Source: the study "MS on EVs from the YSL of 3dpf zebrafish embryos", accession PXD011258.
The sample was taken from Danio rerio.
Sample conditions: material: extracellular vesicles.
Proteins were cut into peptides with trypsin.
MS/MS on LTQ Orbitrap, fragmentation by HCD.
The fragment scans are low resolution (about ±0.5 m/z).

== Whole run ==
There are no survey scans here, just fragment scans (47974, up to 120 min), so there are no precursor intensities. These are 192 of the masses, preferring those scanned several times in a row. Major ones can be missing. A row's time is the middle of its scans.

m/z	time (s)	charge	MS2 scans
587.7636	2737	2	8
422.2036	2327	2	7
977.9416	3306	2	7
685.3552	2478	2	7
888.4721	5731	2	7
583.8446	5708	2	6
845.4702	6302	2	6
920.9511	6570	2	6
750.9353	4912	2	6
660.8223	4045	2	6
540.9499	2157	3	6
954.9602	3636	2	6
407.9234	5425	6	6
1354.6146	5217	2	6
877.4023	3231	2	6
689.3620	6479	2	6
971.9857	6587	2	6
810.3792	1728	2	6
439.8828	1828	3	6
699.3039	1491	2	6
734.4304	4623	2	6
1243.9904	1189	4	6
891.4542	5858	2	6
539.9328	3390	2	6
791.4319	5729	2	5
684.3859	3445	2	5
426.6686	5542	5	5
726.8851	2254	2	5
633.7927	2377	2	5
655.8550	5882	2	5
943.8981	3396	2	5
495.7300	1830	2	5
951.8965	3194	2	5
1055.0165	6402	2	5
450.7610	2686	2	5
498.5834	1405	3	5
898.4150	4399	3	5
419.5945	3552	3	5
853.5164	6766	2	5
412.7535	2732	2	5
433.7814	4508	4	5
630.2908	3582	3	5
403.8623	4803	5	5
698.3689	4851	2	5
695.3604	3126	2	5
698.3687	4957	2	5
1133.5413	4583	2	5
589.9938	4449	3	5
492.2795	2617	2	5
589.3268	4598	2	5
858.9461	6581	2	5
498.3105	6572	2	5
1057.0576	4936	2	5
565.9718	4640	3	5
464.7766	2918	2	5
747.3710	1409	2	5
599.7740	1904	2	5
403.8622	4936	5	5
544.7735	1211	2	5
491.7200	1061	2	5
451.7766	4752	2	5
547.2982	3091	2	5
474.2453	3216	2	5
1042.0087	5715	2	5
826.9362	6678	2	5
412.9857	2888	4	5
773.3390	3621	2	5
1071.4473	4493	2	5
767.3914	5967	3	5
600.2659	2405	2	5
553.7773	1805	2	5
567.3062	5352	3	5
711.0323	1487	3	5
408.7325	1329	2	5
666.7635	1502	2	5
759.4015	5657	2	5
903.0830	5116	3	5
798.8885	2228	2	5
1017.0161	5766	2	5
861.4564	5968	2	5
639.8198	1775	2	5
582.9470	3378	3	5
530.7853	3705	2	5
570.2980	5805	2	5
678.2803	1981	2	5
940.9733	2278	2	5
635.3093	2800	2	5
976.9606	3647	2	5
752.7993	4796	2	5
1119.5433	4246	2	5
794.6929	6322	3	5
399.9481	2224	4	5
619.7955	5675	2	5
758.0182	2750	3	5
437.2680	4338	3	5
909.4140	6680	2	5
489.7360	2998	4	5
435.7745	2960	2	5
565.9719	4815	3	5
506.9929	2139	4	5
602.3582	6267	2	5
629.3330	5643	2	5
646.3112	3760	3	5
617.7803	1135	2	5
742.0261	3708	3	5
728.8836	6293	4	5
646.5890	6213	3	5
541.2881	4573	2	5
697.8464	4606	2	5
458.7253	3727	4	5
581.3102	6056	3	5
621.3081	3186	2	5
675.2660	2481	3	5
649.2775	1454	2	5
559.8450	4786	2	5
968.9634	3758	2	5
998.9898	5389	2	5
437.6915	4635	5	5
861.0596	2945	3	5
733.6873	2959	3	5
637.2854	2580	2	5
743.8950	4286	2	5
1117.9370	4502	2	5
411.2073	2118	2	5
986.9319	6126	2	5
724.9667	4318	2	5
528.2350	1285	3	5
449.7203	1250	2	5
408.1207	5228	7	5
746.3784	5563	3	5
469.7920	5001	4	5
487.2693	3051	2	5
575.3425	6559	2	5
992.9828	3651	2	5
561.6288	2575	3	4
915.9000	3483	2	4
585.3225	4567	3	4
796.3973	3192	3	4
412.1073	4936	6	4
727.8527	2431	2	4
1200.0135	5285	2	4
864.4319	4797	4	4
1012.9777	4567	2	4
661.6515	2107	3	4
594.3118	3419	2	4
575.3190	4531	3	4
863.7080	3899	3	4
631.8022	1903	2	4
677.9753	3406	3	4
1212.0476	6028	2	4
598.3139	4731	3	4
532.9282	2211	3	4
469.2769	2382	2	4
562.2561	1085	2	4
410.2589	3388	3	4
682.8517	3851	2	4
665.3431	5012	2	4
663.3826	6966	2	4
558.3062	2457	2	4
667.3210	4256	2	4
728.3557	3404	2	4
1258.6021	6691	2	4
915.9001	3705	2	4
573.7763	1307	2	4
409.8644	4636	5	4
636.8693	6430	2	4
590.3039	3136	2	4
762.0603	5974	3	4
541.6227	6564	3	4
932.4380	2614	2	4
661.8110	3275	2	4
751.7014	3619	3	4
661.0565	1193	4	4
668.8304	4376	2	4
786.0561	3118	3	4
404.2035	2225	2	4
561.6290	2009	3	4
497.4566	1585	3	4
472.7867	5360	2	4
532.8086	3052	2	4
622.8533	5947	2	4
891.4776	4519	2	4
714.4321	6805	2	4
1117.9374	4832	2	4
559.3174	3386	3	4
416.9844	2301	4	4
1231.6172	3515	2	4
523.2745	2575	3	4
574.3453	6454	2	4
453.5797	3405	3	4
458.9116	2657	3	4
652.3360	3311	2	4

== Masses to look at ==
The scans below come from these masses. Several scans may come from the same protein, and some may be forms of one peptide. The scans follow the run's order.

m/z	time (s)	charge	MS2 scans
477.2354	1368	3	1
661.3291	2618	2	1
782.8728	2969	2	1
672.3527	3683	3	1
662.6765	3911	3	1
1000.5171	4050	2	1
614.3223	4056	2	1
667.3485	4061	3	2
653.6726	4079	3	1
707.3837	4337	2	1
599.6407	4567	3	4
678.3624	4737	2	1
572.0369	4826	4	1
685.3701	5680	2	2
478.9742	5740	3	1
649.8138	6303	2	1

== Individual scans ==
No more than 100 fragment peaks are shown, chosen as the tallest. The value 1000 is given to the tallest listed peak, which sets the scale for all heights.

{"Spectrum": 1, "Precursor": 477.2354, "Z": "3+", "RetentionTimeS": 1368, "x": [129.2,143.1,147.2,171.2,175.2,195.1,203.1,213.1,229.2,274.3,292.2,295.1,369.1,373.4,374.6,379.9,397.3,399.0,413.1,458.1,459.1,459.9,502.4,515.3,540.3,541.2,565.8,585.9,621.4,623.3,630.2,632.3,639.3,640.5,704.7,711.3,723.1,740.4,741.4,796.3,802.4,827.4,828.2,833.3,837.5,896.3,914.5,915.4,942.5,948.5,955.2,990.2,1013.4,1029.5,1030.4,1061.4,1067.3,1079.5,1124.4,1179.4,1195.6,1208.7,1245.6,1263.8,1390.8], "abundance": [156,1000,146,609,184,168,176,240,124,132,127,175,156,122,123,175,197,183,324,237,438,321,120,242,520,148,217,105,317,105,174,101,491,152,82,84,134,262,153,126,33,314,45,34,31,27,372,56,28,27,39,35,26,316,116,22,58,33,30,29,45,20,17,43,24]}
ID: AVETDSSTVEHVR - high, 99%
Matched peaks: y(1) 175.2; y(2) 274.3; y(4) 540.3; y(5) 639.3; y(6) 740.4; y(7) 827.4; y(8) 914.5; y(8)(2+) 458.1; y(9) 1029.5; y(9)(2+) 515.3; y(10)(2+) 565.8; y(11)(2+) 630.2; b(2) 171.2; a(2) 143.1; y(11)-18(2+) or y(5)-18 621.4; y(4) M+1 541.2; y(6) M+1 741.4; y(7) M+1 828.2; y(8) M+1 915.4; y(9) M+1 1030.4

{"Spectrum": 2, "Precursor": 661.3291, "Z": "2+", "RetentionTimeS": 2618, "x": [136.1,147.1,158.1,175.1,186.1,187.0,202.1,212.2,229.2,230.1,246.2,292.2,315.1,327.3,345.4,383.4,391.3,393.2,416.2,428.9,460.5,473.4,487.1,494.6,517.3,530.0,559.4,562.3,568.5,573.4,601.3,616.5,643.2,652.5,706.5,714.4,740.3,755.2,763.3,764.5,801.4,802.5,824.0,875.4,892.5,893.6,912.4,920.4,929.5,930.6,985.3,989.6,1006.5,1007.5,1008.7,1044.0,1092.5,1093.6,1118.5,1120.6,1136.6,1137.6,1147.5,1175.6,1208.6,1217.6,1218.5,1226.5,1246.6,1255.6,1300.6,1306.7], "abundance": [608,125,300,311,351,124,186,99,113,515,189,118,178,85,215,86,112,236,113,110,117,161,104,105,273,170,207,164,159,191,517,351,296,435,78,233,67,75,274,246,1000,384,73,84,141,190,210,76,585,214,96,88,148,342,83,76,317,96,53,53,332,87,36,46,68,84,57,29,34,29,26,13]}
ID: NDYQSLQQVAR - high, 99%
Matched peaks: y(1) 175.1; y(2) 246.2; y(3) 345.4; y(5) 601.3; y(6) 714.4; y(7) 801.4; y(8) 929.5; y(9) 1092.5; b(2) 230.1; b(3) 393.2; b(10) 1147.5; y(1)-17 158.1; y(2)-17 229.2; y(3)-18 327.3; b(2)-18 212.2; a(2) 202.1; parent-18(2+) 652.5; imm(Y) 136.1; y(7) M+1 802.5; y(8) M+1 930.6; y(9) M+1 1093.6

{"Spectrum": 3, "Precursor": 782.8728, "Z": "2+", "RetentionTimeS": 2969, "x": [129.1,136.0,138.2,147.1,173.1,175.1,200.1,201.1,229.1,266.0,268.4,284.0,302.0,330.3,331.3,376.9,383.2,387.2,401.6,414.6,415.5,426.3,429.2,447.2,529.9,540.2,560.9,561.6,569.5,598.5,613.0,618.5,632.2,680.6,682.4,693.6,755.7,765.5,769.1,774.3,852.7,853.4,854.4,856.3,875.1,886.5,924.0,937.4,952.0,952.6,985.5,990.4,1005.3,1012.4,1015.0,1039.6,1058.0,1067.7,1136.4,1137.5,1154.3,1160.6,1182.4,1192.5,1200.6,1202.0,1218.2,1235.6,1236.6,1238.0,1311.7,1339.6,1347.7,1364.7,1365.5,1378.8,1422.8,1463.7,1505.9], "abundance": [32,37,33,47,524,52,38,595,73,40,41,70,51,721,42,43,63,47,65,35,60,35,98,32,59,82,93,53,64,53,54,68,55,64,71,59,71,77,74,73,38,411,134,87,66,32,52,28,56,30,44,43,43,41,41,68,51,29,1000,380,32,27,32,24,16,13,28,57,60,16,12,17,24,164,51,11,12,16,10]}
ID: TVEVPADPSETYEK - high, 99%
Matched peaks: y(1) 147.1; y(4) 540.2; y(7) 853.4; y(9) 1039.6; y(10) 1136.4; y(11) 1235.6; y(11)(2+) 618.5; y(12) 1364.7; y(13) 1463.7; b(2) 201.1; b(3) 330.3; b(4) 429.2; y(1)-18 129.1; y(12)-17 1347.7; a(2) 173.1; imm(Y) 136.0; y(7) M+1 854.4; y(10) M+1 1137.5

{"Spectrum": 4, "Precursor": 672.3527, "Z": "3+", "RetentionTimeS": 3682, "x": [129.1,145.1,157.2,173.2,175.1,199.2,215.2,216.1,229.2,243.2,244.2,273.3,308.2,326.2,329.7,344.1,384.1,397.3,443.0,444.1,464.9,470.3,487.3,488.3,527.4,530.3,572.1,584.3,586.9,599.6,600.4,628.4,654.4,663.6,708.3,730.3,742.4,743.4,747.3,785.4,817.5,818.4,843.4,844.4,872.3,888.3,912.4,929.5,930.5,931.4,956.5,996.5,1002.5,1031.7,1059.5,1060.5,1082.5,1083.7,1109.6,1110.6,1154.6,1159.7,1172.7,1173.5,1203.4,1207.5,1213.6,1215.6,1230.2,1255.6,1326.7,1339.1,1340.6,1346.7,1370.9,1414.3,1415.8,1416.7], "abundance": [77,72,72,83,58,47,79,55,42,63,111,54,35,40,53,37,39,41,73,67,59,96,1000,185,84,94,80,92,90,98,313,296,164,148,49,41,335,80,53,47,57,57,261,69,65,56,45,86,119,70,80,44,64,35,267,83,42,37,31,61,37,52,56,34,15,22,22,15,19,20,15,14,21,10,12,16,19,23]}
ID: (cam)-ATNSEKEIELTAALPSQR - low, 40%
Matched peaks: y(1) 175.1; y(4) 487.3; y(4)(2+) 244.2; y(5) 600.4; y(7) 742.4; y(8) 843.4; y(9) 956.5; y(11)(2+) 599.6; b(1) 129.1; b(3) 344.1; b(7) 817.5; b(8) 930.5; b(9) 1059.5; b(9)(2+) 530.3; b(10) 1172.7; b(10)(2+) 586.9; b(13) 1415.8; b(13)(2+) 708.3; y(1)-18 157.2; y(6)-17 654.4; b(3)-18 326.2; b(10)-18 1154.6; b(11)-18(2+) 628.4; y(4) M+1 488.3; y(7) M+1 743.4; y(8) M+1 844.4; b(8) M+1 931.4; b(9) M+1 1060.5; b(10) M+1 1173.5

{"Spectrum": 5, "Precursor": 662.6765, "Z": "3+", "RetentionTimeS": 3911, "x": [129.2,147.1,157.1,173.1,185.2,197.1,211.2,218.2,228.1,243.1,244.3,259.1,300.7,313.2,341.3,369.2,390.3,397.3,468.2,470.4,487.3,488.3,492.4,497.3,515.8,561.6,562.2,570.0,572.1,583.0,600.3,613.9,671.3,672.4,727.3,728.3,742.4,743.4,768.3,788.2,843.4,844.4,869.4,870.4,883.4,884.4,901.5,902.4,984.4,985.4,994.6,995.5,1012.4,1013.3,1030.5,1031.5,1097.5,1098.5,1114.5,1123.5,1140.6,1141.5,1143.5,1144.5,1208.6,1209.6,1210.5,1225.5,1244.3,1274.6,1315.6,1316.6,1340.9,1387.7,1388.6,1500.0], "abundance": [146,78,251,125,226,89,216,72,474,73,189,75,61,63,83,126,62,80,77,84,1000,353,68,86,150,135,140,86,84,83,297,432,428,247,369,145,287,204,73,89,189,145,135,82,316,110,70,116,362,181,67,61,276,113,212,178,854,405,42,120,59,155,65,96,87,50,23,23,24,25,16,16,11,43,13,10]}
ID: ATNS(fo)EKEIELTAALPSQR - medium, 80%
Matched peaks: y(3) 390.3; y(4) 487.3; y(4)(2+) 244.3; y(5) 600.3; y(5)(2+) 300.7; y(6) 671.3; y(7) 742.4; y(8) 843.4; b(2) 173.1; b(7) 788.2; b(8) 901.5; b(9) 1030.5; b(9)(2+) 515.8; b(10) 1143.5; b(10)(2+) 572.1; b(12) 1315.6; y(1)-18 157.1; b(8)-18 883.4; b(9)-18 1012.4; b(11)-18(2+) 613.9; a(3) 259.1; y(4) M+1 488.3; y(6) M+1 672.4; b(9)-18 M+1 1013.3

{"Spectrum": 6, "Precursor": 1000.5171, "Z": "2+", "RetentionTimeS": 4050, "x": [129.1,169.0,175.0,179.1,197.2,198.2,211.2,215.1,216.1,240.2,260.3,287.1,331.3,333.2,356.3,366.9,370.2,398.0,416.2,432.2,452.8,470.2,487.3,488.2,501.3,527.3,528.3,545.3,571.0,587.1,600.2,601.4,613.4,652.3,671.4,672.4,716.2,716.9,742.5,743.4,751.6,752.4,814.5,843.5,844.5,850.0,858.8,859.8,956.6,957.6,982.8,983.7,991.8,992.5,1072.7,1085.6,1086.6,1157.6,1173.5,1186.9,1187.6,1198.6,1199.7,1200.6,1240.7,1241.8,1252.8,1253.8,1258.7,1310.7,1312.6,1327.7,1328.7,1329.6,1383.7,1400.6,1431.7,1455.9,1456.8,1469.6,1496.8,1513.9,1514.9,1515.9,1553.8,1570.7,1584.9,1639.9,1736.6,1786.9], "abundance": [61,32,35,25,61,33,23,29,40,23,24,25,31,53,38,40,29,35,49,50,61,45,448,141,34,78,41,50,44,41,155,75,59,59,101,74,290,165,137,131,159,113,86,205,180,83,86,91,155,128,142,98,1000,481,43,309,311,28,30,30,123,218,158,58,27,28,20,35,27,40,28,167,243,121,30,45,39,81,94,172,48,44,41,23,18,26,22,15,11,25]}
ID: (ac)-ATNSEKEIELTAALPSQR - fairly high, 85%
Matched peaks: y(1) 175.0; y(4) 487.3; y(5) 600.2; y(6) 671.4; y(7) 742.5; y(8) 843.5; y(9) 956.6; y(10) 1085.6; y(11) 1198.6; y(12) 1327.7; y(13) 1455.9; y(14) 1584.9; b(2) 215.1; b(4) 416.2; b(5) 545.3; b(10) 1157.6; b(11) 1258.7; b(13) 1400.6; b(14) 1513.9; y(4)-17 470.2; y(12)-17 1310.7; b(2)-18 197.2; b(4)-18 398.0; b(5)-18 527.3; b(11)-18 1240.7; b(12)-17 1312.6; b(13)-17 1383.7; b(14)-17 1496.8; parent-18(2+) 991.8; parent-17(2+) 992.5; y(4) M+1 488.2; y(5) M+1 601.4; y(11) M+1 1199.7; b(14) M+1 1514.9

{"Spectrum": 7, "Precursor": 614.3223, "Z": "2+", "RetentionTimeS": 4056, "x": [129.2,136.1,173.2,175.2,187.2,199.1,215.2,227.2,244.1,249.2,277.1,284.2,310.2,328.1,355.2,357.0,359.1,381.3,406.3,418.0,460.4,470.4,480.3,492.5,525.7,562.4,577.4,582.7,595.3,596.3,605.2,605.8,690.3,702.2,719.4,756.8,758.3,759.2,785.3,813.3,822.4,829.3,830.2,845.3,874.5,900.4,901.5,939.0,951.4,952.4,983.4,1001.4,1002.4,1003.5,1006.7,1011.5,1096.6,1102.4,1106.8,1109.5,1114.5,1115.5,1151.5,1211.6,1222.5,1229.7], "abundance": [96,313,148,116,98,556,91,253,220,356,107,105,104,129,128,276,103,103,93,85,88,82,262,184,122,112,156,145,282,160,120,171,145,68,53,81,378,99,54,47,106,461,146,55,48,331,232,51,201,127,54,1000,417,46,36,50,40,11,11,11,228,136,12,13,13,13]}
ID: ILTAAYDTGFR - high, 99%
Matched peaks: y(1) 175.2; y(4) 480.3; y(5) 595.3; y(6) 758.3; y(7) 829.3; y(8) 900.4; y(9) 1001.4; y(10) 1114.5; b(2) 227.2; b(3) 328.1; b(5) 470.4; y(7)-18(2+) 406.3; y(9)-18 983.4; y(10)-18 1096.6; b(3)-18 310.2; b(4)-18 381.3; a(2) 199.1; parent-18(2+) 605.2; imm(Y) 136.1; y(6) M+1 759.2; y(7) M+1 830.2; y(8) M+1 901.5; y(9) M+1 1002.4; y(10) M+1 1115.5

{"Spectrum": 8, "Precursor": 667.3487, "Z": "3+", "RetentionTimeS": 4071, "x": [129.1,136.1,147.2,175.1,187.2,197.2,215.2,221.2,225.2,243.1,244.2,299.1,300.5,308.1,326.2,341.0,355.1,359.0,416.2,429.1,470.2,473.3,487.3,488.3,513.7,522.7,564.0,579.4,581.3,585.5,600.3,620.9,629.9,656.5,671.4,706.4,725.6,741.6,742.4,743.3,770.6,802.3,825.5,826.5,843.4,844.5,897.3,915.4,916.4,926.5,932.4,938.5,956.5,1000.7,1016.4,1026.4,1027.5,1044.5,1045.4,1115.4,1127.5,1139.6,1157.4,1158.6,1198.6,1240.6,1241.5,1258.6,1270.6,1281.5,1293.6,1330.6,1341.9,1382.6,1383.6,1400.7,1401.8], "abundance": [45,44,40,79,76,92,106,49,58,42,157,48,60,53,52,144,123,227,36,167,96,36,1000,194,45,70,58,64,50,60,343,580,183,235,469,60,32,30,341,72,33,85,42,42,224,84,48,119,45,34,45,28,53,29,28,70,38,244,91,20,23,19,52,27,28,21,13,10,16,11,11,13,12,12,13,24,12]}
Same neutral mass as scan 6, in a different charge state and at about the same time. The peaks in common include scan 6's y(1), y(4), y(5), y(6), y(7), y(8), y(9) and y(11).
ID: (ac)-ATNSEKEIELTAALPSQR - medium, 65%
Matched peaks: y(1) 175.1; y(4) 487.3; y(4)(2+) 244.2; y(5) 600.3; y(6) 671.4; y(7) 742.4; y(8) 843.4; y(9) 956.5; y(11) 1198.6; b(2) 215.2; b(4) 416.2; b(7) 802.3; b(8) 915.4; b(9) 1044.5; b(9)(2+) 522.7; b(10)(2+) 579.4; b(11) 1258.6; b(13) 1400.7; y(8)-18 825.5; y(8)-17 826.5; b(2)-18 197.2; b(9)-18(2+) 513.7; b(11)-18 1240.6; b(11)-18(2+) 620.9; b(12)-18(2+) 656.5; b(11)(2+) or y(17)(3+) 629.9; y(4) M+1 488.3; y(7) M+1 743.3; y(8) M+1 844.5; b(8) M+1 916.4; b(9) M+1 1045.4; b(11)-18 M+1 1241.5; b(13) M+1 1401.8

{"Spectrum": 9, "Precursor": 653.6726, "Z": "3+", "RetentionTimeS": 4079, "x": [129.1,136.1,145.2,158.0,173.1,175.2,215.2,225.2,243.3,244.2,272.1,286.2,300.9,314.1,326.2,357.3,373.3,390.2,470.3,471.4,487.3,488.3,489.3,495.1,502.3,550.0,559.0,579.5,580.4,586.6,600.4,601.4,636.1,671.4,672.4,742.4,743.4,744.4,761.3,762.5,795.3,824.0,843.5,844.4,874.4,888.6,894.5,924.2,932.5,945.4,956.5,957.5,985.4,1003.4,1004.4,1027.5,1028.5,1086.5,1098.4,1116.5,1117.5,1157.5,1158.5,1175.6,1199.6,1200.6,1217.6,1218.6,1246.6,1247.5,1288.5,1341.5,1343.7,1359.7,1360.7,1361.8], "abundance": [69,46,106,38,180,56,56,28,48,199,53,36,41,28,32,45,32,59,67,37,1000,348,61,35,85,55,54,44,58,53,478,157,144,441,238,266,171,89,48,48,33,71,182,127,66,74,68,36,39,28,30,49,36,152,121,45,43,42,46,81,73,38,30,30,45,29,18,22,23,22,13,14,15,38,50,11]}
Compared with scan 6, this peptide measures about 41.02 Da lighter. Shared peaks include scan 6's y(1), y(4), y(5), y(6), y(7), y(8) and y(9). Moved by the same mass: scan 6's b(10) to 1116.5, b(11) to 1217.6, b(13) to 1359.7.
ID: ATN(deam)SEKEIELTAALPSQR - fairly high, 95%
Matched peaks: y(1) 175.2; y(3) 390.2; y(4) 487.3; y(4)(2+) 244.2; y(5) 600.4; y(6) 671.4; y(7) 742.4; y(8) 843.5; y(9) 956.5; b(2) 173.1; b(7) 761.3; b(8) 874.4; b(9) 1003.4; b(9)(2+) 502.3; b(10) 1116.5; b(10)(2+) 559.0; b(11) 1217.6; b(12) 1288.5; b(13) 1359.7; y(2)-17 286.2; b(11)-18 1199.6; b(12)-18(2+) 636.1; a(2) 145.2; y(4) M+1 488.3; y(5) M+1 601.4; y(6) M+1 672.4; y(8) M+1 844.4; b(9) M+1 1004.4

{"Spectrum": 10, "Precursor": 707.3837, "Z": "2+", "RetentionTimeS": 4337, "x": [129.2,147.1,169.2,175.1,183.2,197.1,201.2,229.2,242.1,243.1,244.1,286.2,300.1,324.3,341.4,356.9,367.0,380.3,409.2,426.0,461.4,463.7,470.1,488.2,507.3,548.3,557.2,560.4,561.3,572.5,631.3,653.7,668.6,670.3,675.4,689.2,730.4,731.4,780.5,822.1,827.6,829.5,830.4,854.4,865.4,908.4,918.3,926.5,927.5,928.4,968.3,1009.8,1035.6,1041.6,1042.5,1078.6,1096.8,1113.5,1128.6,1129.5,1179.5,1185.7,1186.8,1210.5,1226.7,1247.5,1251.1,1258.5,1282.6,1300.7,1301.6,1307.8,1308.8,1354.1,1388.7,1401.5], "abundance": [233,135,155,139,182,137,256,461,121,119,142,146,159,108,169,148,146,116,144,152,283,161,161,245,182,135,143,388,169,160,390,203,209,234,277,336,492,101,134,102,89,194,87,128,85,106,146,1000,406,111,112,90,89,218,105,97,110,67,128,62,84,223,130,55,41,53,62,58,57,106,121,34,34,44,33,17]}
ID: LDGSDPVVAVSNLK - high, 99%
Matched peaks: y(1) 147.1; y(4) 461.4; y(5) 560.4; y(6) 631.3; y(7) 730.4; y(8) 829.5; y(9) 926.5; y(10) 1041.6; y(11) 1128.6; y(12) 1185.7; y(13) 1300.7; b(2) 229.2; b(3) 286.2; b(5) 488.2; b(9) 854.4; y(2)-18 242.1; y(13)-18 1282.6; a(2) 201.2; a(6) 557.2; y(5) M+1 561.3; y(7) M+1 731.4; y(8) M+1 830.4; y(9) M+1 927.5; y(10) M+1 1042.5; y(11) M+1 1129.5; y(12) M+1 1186.8

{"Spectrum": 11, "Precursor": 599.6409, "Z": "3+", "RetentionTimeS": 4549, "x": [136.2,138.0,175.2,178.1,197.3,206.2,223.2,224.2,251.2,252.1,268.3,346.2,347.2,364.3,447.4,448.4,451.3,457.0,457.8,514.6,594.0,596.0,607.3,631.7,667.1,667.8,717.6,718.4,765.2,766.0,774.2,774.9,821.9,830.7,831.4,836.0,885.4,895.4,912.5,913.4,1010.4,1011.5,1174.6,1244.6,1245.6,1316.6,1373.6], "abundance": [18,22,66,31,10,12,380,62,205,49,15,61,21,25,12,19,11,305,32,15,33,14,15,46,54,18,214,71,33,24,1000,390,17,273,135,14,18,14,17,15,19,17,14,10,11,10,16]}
ID: HILTAAYDTGFRFER - high, 99%
Matched peaks: y(1) 175.2; y(7) 912.5; y(7)(2+) 457.0; y(10)(2+) 631.7; y(11)(2+) 667.1; y(12)(2+) 717.6; y(13)(2+) 774.2; y(14)(2+) 830.7; b(2) 251.2; b(3) 364.3; b(8) 885.4; y(13)-18(2+) 765.2; b(3)-18 346.2; a(2) 223.2; parent-18(3+) 594.0

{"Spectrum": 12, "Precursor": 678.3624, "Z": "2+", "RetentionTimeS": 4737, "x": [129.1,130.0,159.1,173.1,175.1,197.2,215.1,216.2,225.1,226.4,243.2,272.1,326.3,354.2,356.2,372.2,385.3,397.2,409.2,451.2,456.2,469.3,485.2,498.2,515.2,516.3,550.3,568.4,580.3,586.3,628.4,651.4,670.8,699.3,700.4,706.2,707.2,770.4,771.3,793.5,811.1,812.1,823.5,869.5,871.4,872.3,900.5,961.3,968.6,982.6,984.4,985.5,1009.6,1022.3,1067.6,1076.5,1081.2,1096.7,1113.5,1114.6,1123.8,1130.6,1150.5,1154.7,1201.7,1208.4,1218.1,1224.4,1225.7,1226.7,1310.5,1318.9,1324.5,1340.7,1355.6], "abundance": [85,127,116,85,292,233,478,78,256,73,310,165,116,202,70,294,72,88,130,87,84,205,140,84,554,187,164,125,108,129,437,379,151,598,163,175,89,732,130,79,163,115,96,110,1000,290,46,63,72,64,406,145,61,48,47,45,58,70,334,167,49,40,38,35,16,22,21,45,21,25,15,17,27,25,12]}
ID: EIELTAALPS(fo)QR - fairly high, 85%
Matched peaks: y(1) 175.1; y(4) 515.2; y(5) 628.4; y(6) 699.3; y(7) 770.4; y(8) 871.4; y(9) 984.4; y(10) 1113.5; y(11) 1226.7; b(2) 243.2; b(3) 372.2; b(4) 485.2; b(5) 586.3; y(4)-17 498.2; b(2)-18 225.1; b(3)-18 354.2; b(8)-18 823.5; a(2) 215.1; y(4) M+1 516.3; y(6) M+1 700.4; y(7) M+1 771.3; y(8) M+1 872.3; y(9) M+1 985.5; y(10) M+1 1114.6

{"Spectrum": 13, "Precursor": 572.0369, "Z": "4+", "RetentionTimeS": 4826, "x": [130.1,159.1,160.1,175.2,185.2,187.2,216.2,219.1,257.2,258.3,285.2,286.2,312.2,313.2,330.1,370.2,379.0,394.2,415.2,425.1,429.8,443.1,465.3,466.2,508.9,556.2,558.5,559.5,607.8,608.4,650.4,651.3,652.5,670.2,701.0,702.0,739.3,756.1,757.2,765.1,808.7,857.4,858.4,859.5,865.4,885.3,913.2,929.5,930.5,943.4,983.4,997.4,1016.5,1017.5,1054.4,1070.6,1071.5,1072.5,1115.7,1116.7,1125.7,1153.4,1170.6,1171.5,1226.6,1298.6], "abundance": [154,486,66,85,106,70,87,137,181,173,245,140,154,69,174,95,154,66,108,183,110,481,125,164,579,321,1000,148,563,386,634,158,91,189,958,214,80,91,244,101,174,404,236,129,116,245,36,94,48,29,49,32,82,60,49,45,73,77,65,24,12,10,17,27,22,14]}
ID: unidentified

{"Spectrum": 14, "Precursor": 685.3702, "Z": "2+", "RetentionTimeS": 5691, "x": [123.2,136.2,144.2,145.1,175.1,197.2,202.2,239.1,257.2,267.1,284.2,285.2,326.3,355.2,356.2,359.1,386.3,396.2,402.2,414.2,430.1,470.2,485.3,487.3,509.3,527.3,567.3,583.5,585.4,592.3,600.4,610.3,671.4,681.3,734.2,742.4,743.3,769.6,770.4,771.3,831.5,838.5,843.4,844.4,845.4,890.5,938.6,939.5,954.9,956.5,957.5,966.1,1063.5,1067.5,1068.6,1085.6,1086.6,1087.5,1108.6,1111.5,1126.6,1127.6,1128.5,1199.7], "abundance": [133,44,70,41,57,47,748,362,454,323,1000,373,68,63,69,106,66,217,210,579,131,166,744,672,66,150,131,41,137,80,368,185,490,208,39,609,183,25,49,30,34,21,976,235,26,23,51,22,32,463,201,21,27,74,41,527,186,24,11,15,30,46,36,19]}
Against scan 6, this peptide measures about 630.29 Da lighter. Recurring here: that scan's y(1), y(4), y(5), y(6), y(7), y(8), y(9) and y(10). Shifted by that mass: scan 6's b(10) to 527.3 (b(4) here), b(13) to 770.4 (b(7) here).
ID: (ac)-EIELTAALPSQR - medium, 75%
Matched peaks: y(1) 175.1; y(4) 487.3; y(5) 600.4; y(6) 671.4; y(7) 742.4; y(8) 843.4; y(9) 956.5; y(10) 1085.6; b(3) 414.2; b(4) 527.3; b(7) 770.4; b(10) 1067.5; y(4)-17 470.2; y(9)-18 938.6; b(2)-18 267.1; b(3)-18 396.2; b(4)-18 509.3; b(5)-18 610.3; b(6)-18 681.3; a(1) 144.2; a(2) 257.2; a(3) 386.3; y(7) M+1 743.3; b(7) M+1 771.3; y(8) M+1 844.4; y(9) M+1 957.5; y(10) M+1 1086.6

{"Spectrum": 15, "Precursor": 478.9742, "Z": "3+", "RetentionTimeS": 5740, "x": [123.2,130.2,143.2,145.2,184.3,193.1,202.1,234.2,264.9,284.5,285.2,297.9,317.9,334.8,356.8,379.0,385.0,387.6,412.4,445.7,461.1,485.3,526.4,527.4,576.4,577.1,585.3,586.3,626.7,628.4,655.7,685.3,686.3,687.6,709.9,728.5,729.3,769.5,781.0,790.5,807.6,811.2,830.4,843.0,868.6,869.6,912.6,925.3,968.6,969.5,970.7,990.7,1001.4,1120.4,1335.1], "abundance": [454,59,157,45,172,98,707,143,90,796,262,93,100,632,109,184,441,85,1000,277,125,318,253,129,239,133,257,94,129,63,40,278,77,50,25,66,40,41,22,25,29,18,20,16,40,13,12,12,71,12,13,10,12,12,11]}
ID: unidentified

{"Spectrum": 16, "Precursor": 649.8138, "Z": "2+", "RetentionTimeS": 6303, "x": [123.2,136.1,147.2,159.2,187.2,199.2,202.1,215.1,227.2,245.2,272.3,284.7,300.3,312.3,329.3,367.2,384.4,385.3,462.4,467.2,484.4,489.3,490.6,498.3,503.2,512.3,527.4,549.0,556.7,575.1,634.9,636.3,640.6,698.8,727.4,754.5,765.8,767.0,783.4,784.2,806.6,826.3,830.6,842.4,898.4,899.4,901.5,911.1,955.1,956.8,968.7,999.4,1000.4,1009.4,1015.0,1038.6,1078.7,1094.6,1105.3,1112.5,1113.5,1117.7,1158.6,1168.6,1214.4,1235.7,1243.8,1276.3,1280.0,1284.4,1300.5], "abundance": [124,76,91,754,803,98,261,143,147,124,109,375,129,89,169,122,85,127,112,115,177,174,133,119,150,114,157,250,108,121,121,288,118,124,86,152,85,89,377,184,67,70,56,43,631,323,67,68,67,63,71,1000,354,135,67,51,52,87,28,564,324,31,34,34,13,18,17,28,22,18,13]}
ID: SVLTDFFC(cam)GPR - high, 99%
Matched peaks: y(3) 329.3; y(4) 489.3; y(5) 636.3; y(6) 783.4; y(7) 898.4; y(8) 999.4; y(9) 1112.5; y(9)(2+) 556.7; b(2) 187.2; b(3) 300.3; y(9)-18 1094.6; b(5)-18 498.3; b(9)-18 1009.4; a(2) 159.2; y(2) or a(3) 272.3; y(6) M+1 784.2; y(7) M+1 899.4; y(8) M+1 1000.4; y(9) M+1 1113.5

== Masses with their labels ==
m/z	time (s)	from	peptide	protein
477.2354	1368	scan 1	AVETDSSTVEHVR	cyfip2
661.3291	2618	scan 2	NDYQSLQQVAR	colec12
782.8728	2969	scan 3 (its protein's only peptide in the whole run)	TVEVPADPSETYEK	Signal peptide peptidase-like 2A isoform X1 (A0AC58HUJ1) (rests on one peptide)
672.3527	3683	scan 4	(cam)-ATNSEKEIELTAALPSQR (only a guess)	vtg1, if the peptide is right
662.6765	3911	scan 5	ATNS(fo)EKEIELTAALPSQR (uncertain)	vtg1, if the peptide is right
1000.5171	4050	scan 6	(ac)-ATNSEKEIELTAALPSQR	vtg1
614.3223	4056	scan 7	ILTAAYDTGFR	vtg1
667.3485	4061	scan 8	(ac)-ATNSEKEIELTAALPSQR (uncertain)	vtg1, if the peptide is right
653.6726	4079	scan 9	ATN(deam)SEKEIELTAALPSQR	vtg1
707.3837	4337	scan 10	LDGSDPVVAVSNLK	lrp1ab
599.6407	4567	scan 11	HILTAAYDTGFRFER	vtg1
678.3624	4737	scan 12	EIELTAALPS(fo)QR	vtg1
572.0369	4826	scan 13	unknown	-
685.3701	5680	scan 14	(ac)-EIELTAALPSQR (uncertain)	vtg1, if the peptide is right
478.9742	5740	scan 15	unknown	-
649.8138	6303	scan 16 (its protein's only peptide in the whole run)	SVLTDFFC(cam)GPR	rpf2 (rests on one peptide)

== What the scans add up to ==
- Scans 6, 7, 9, 11 and 12: 4 peptides of Vitellogenin 1 (vtg1, Q1LWN2). These scans cover residues 1279-1311 of its 1362 residues. Scans 4, 5, 8 and 14 may belong here too.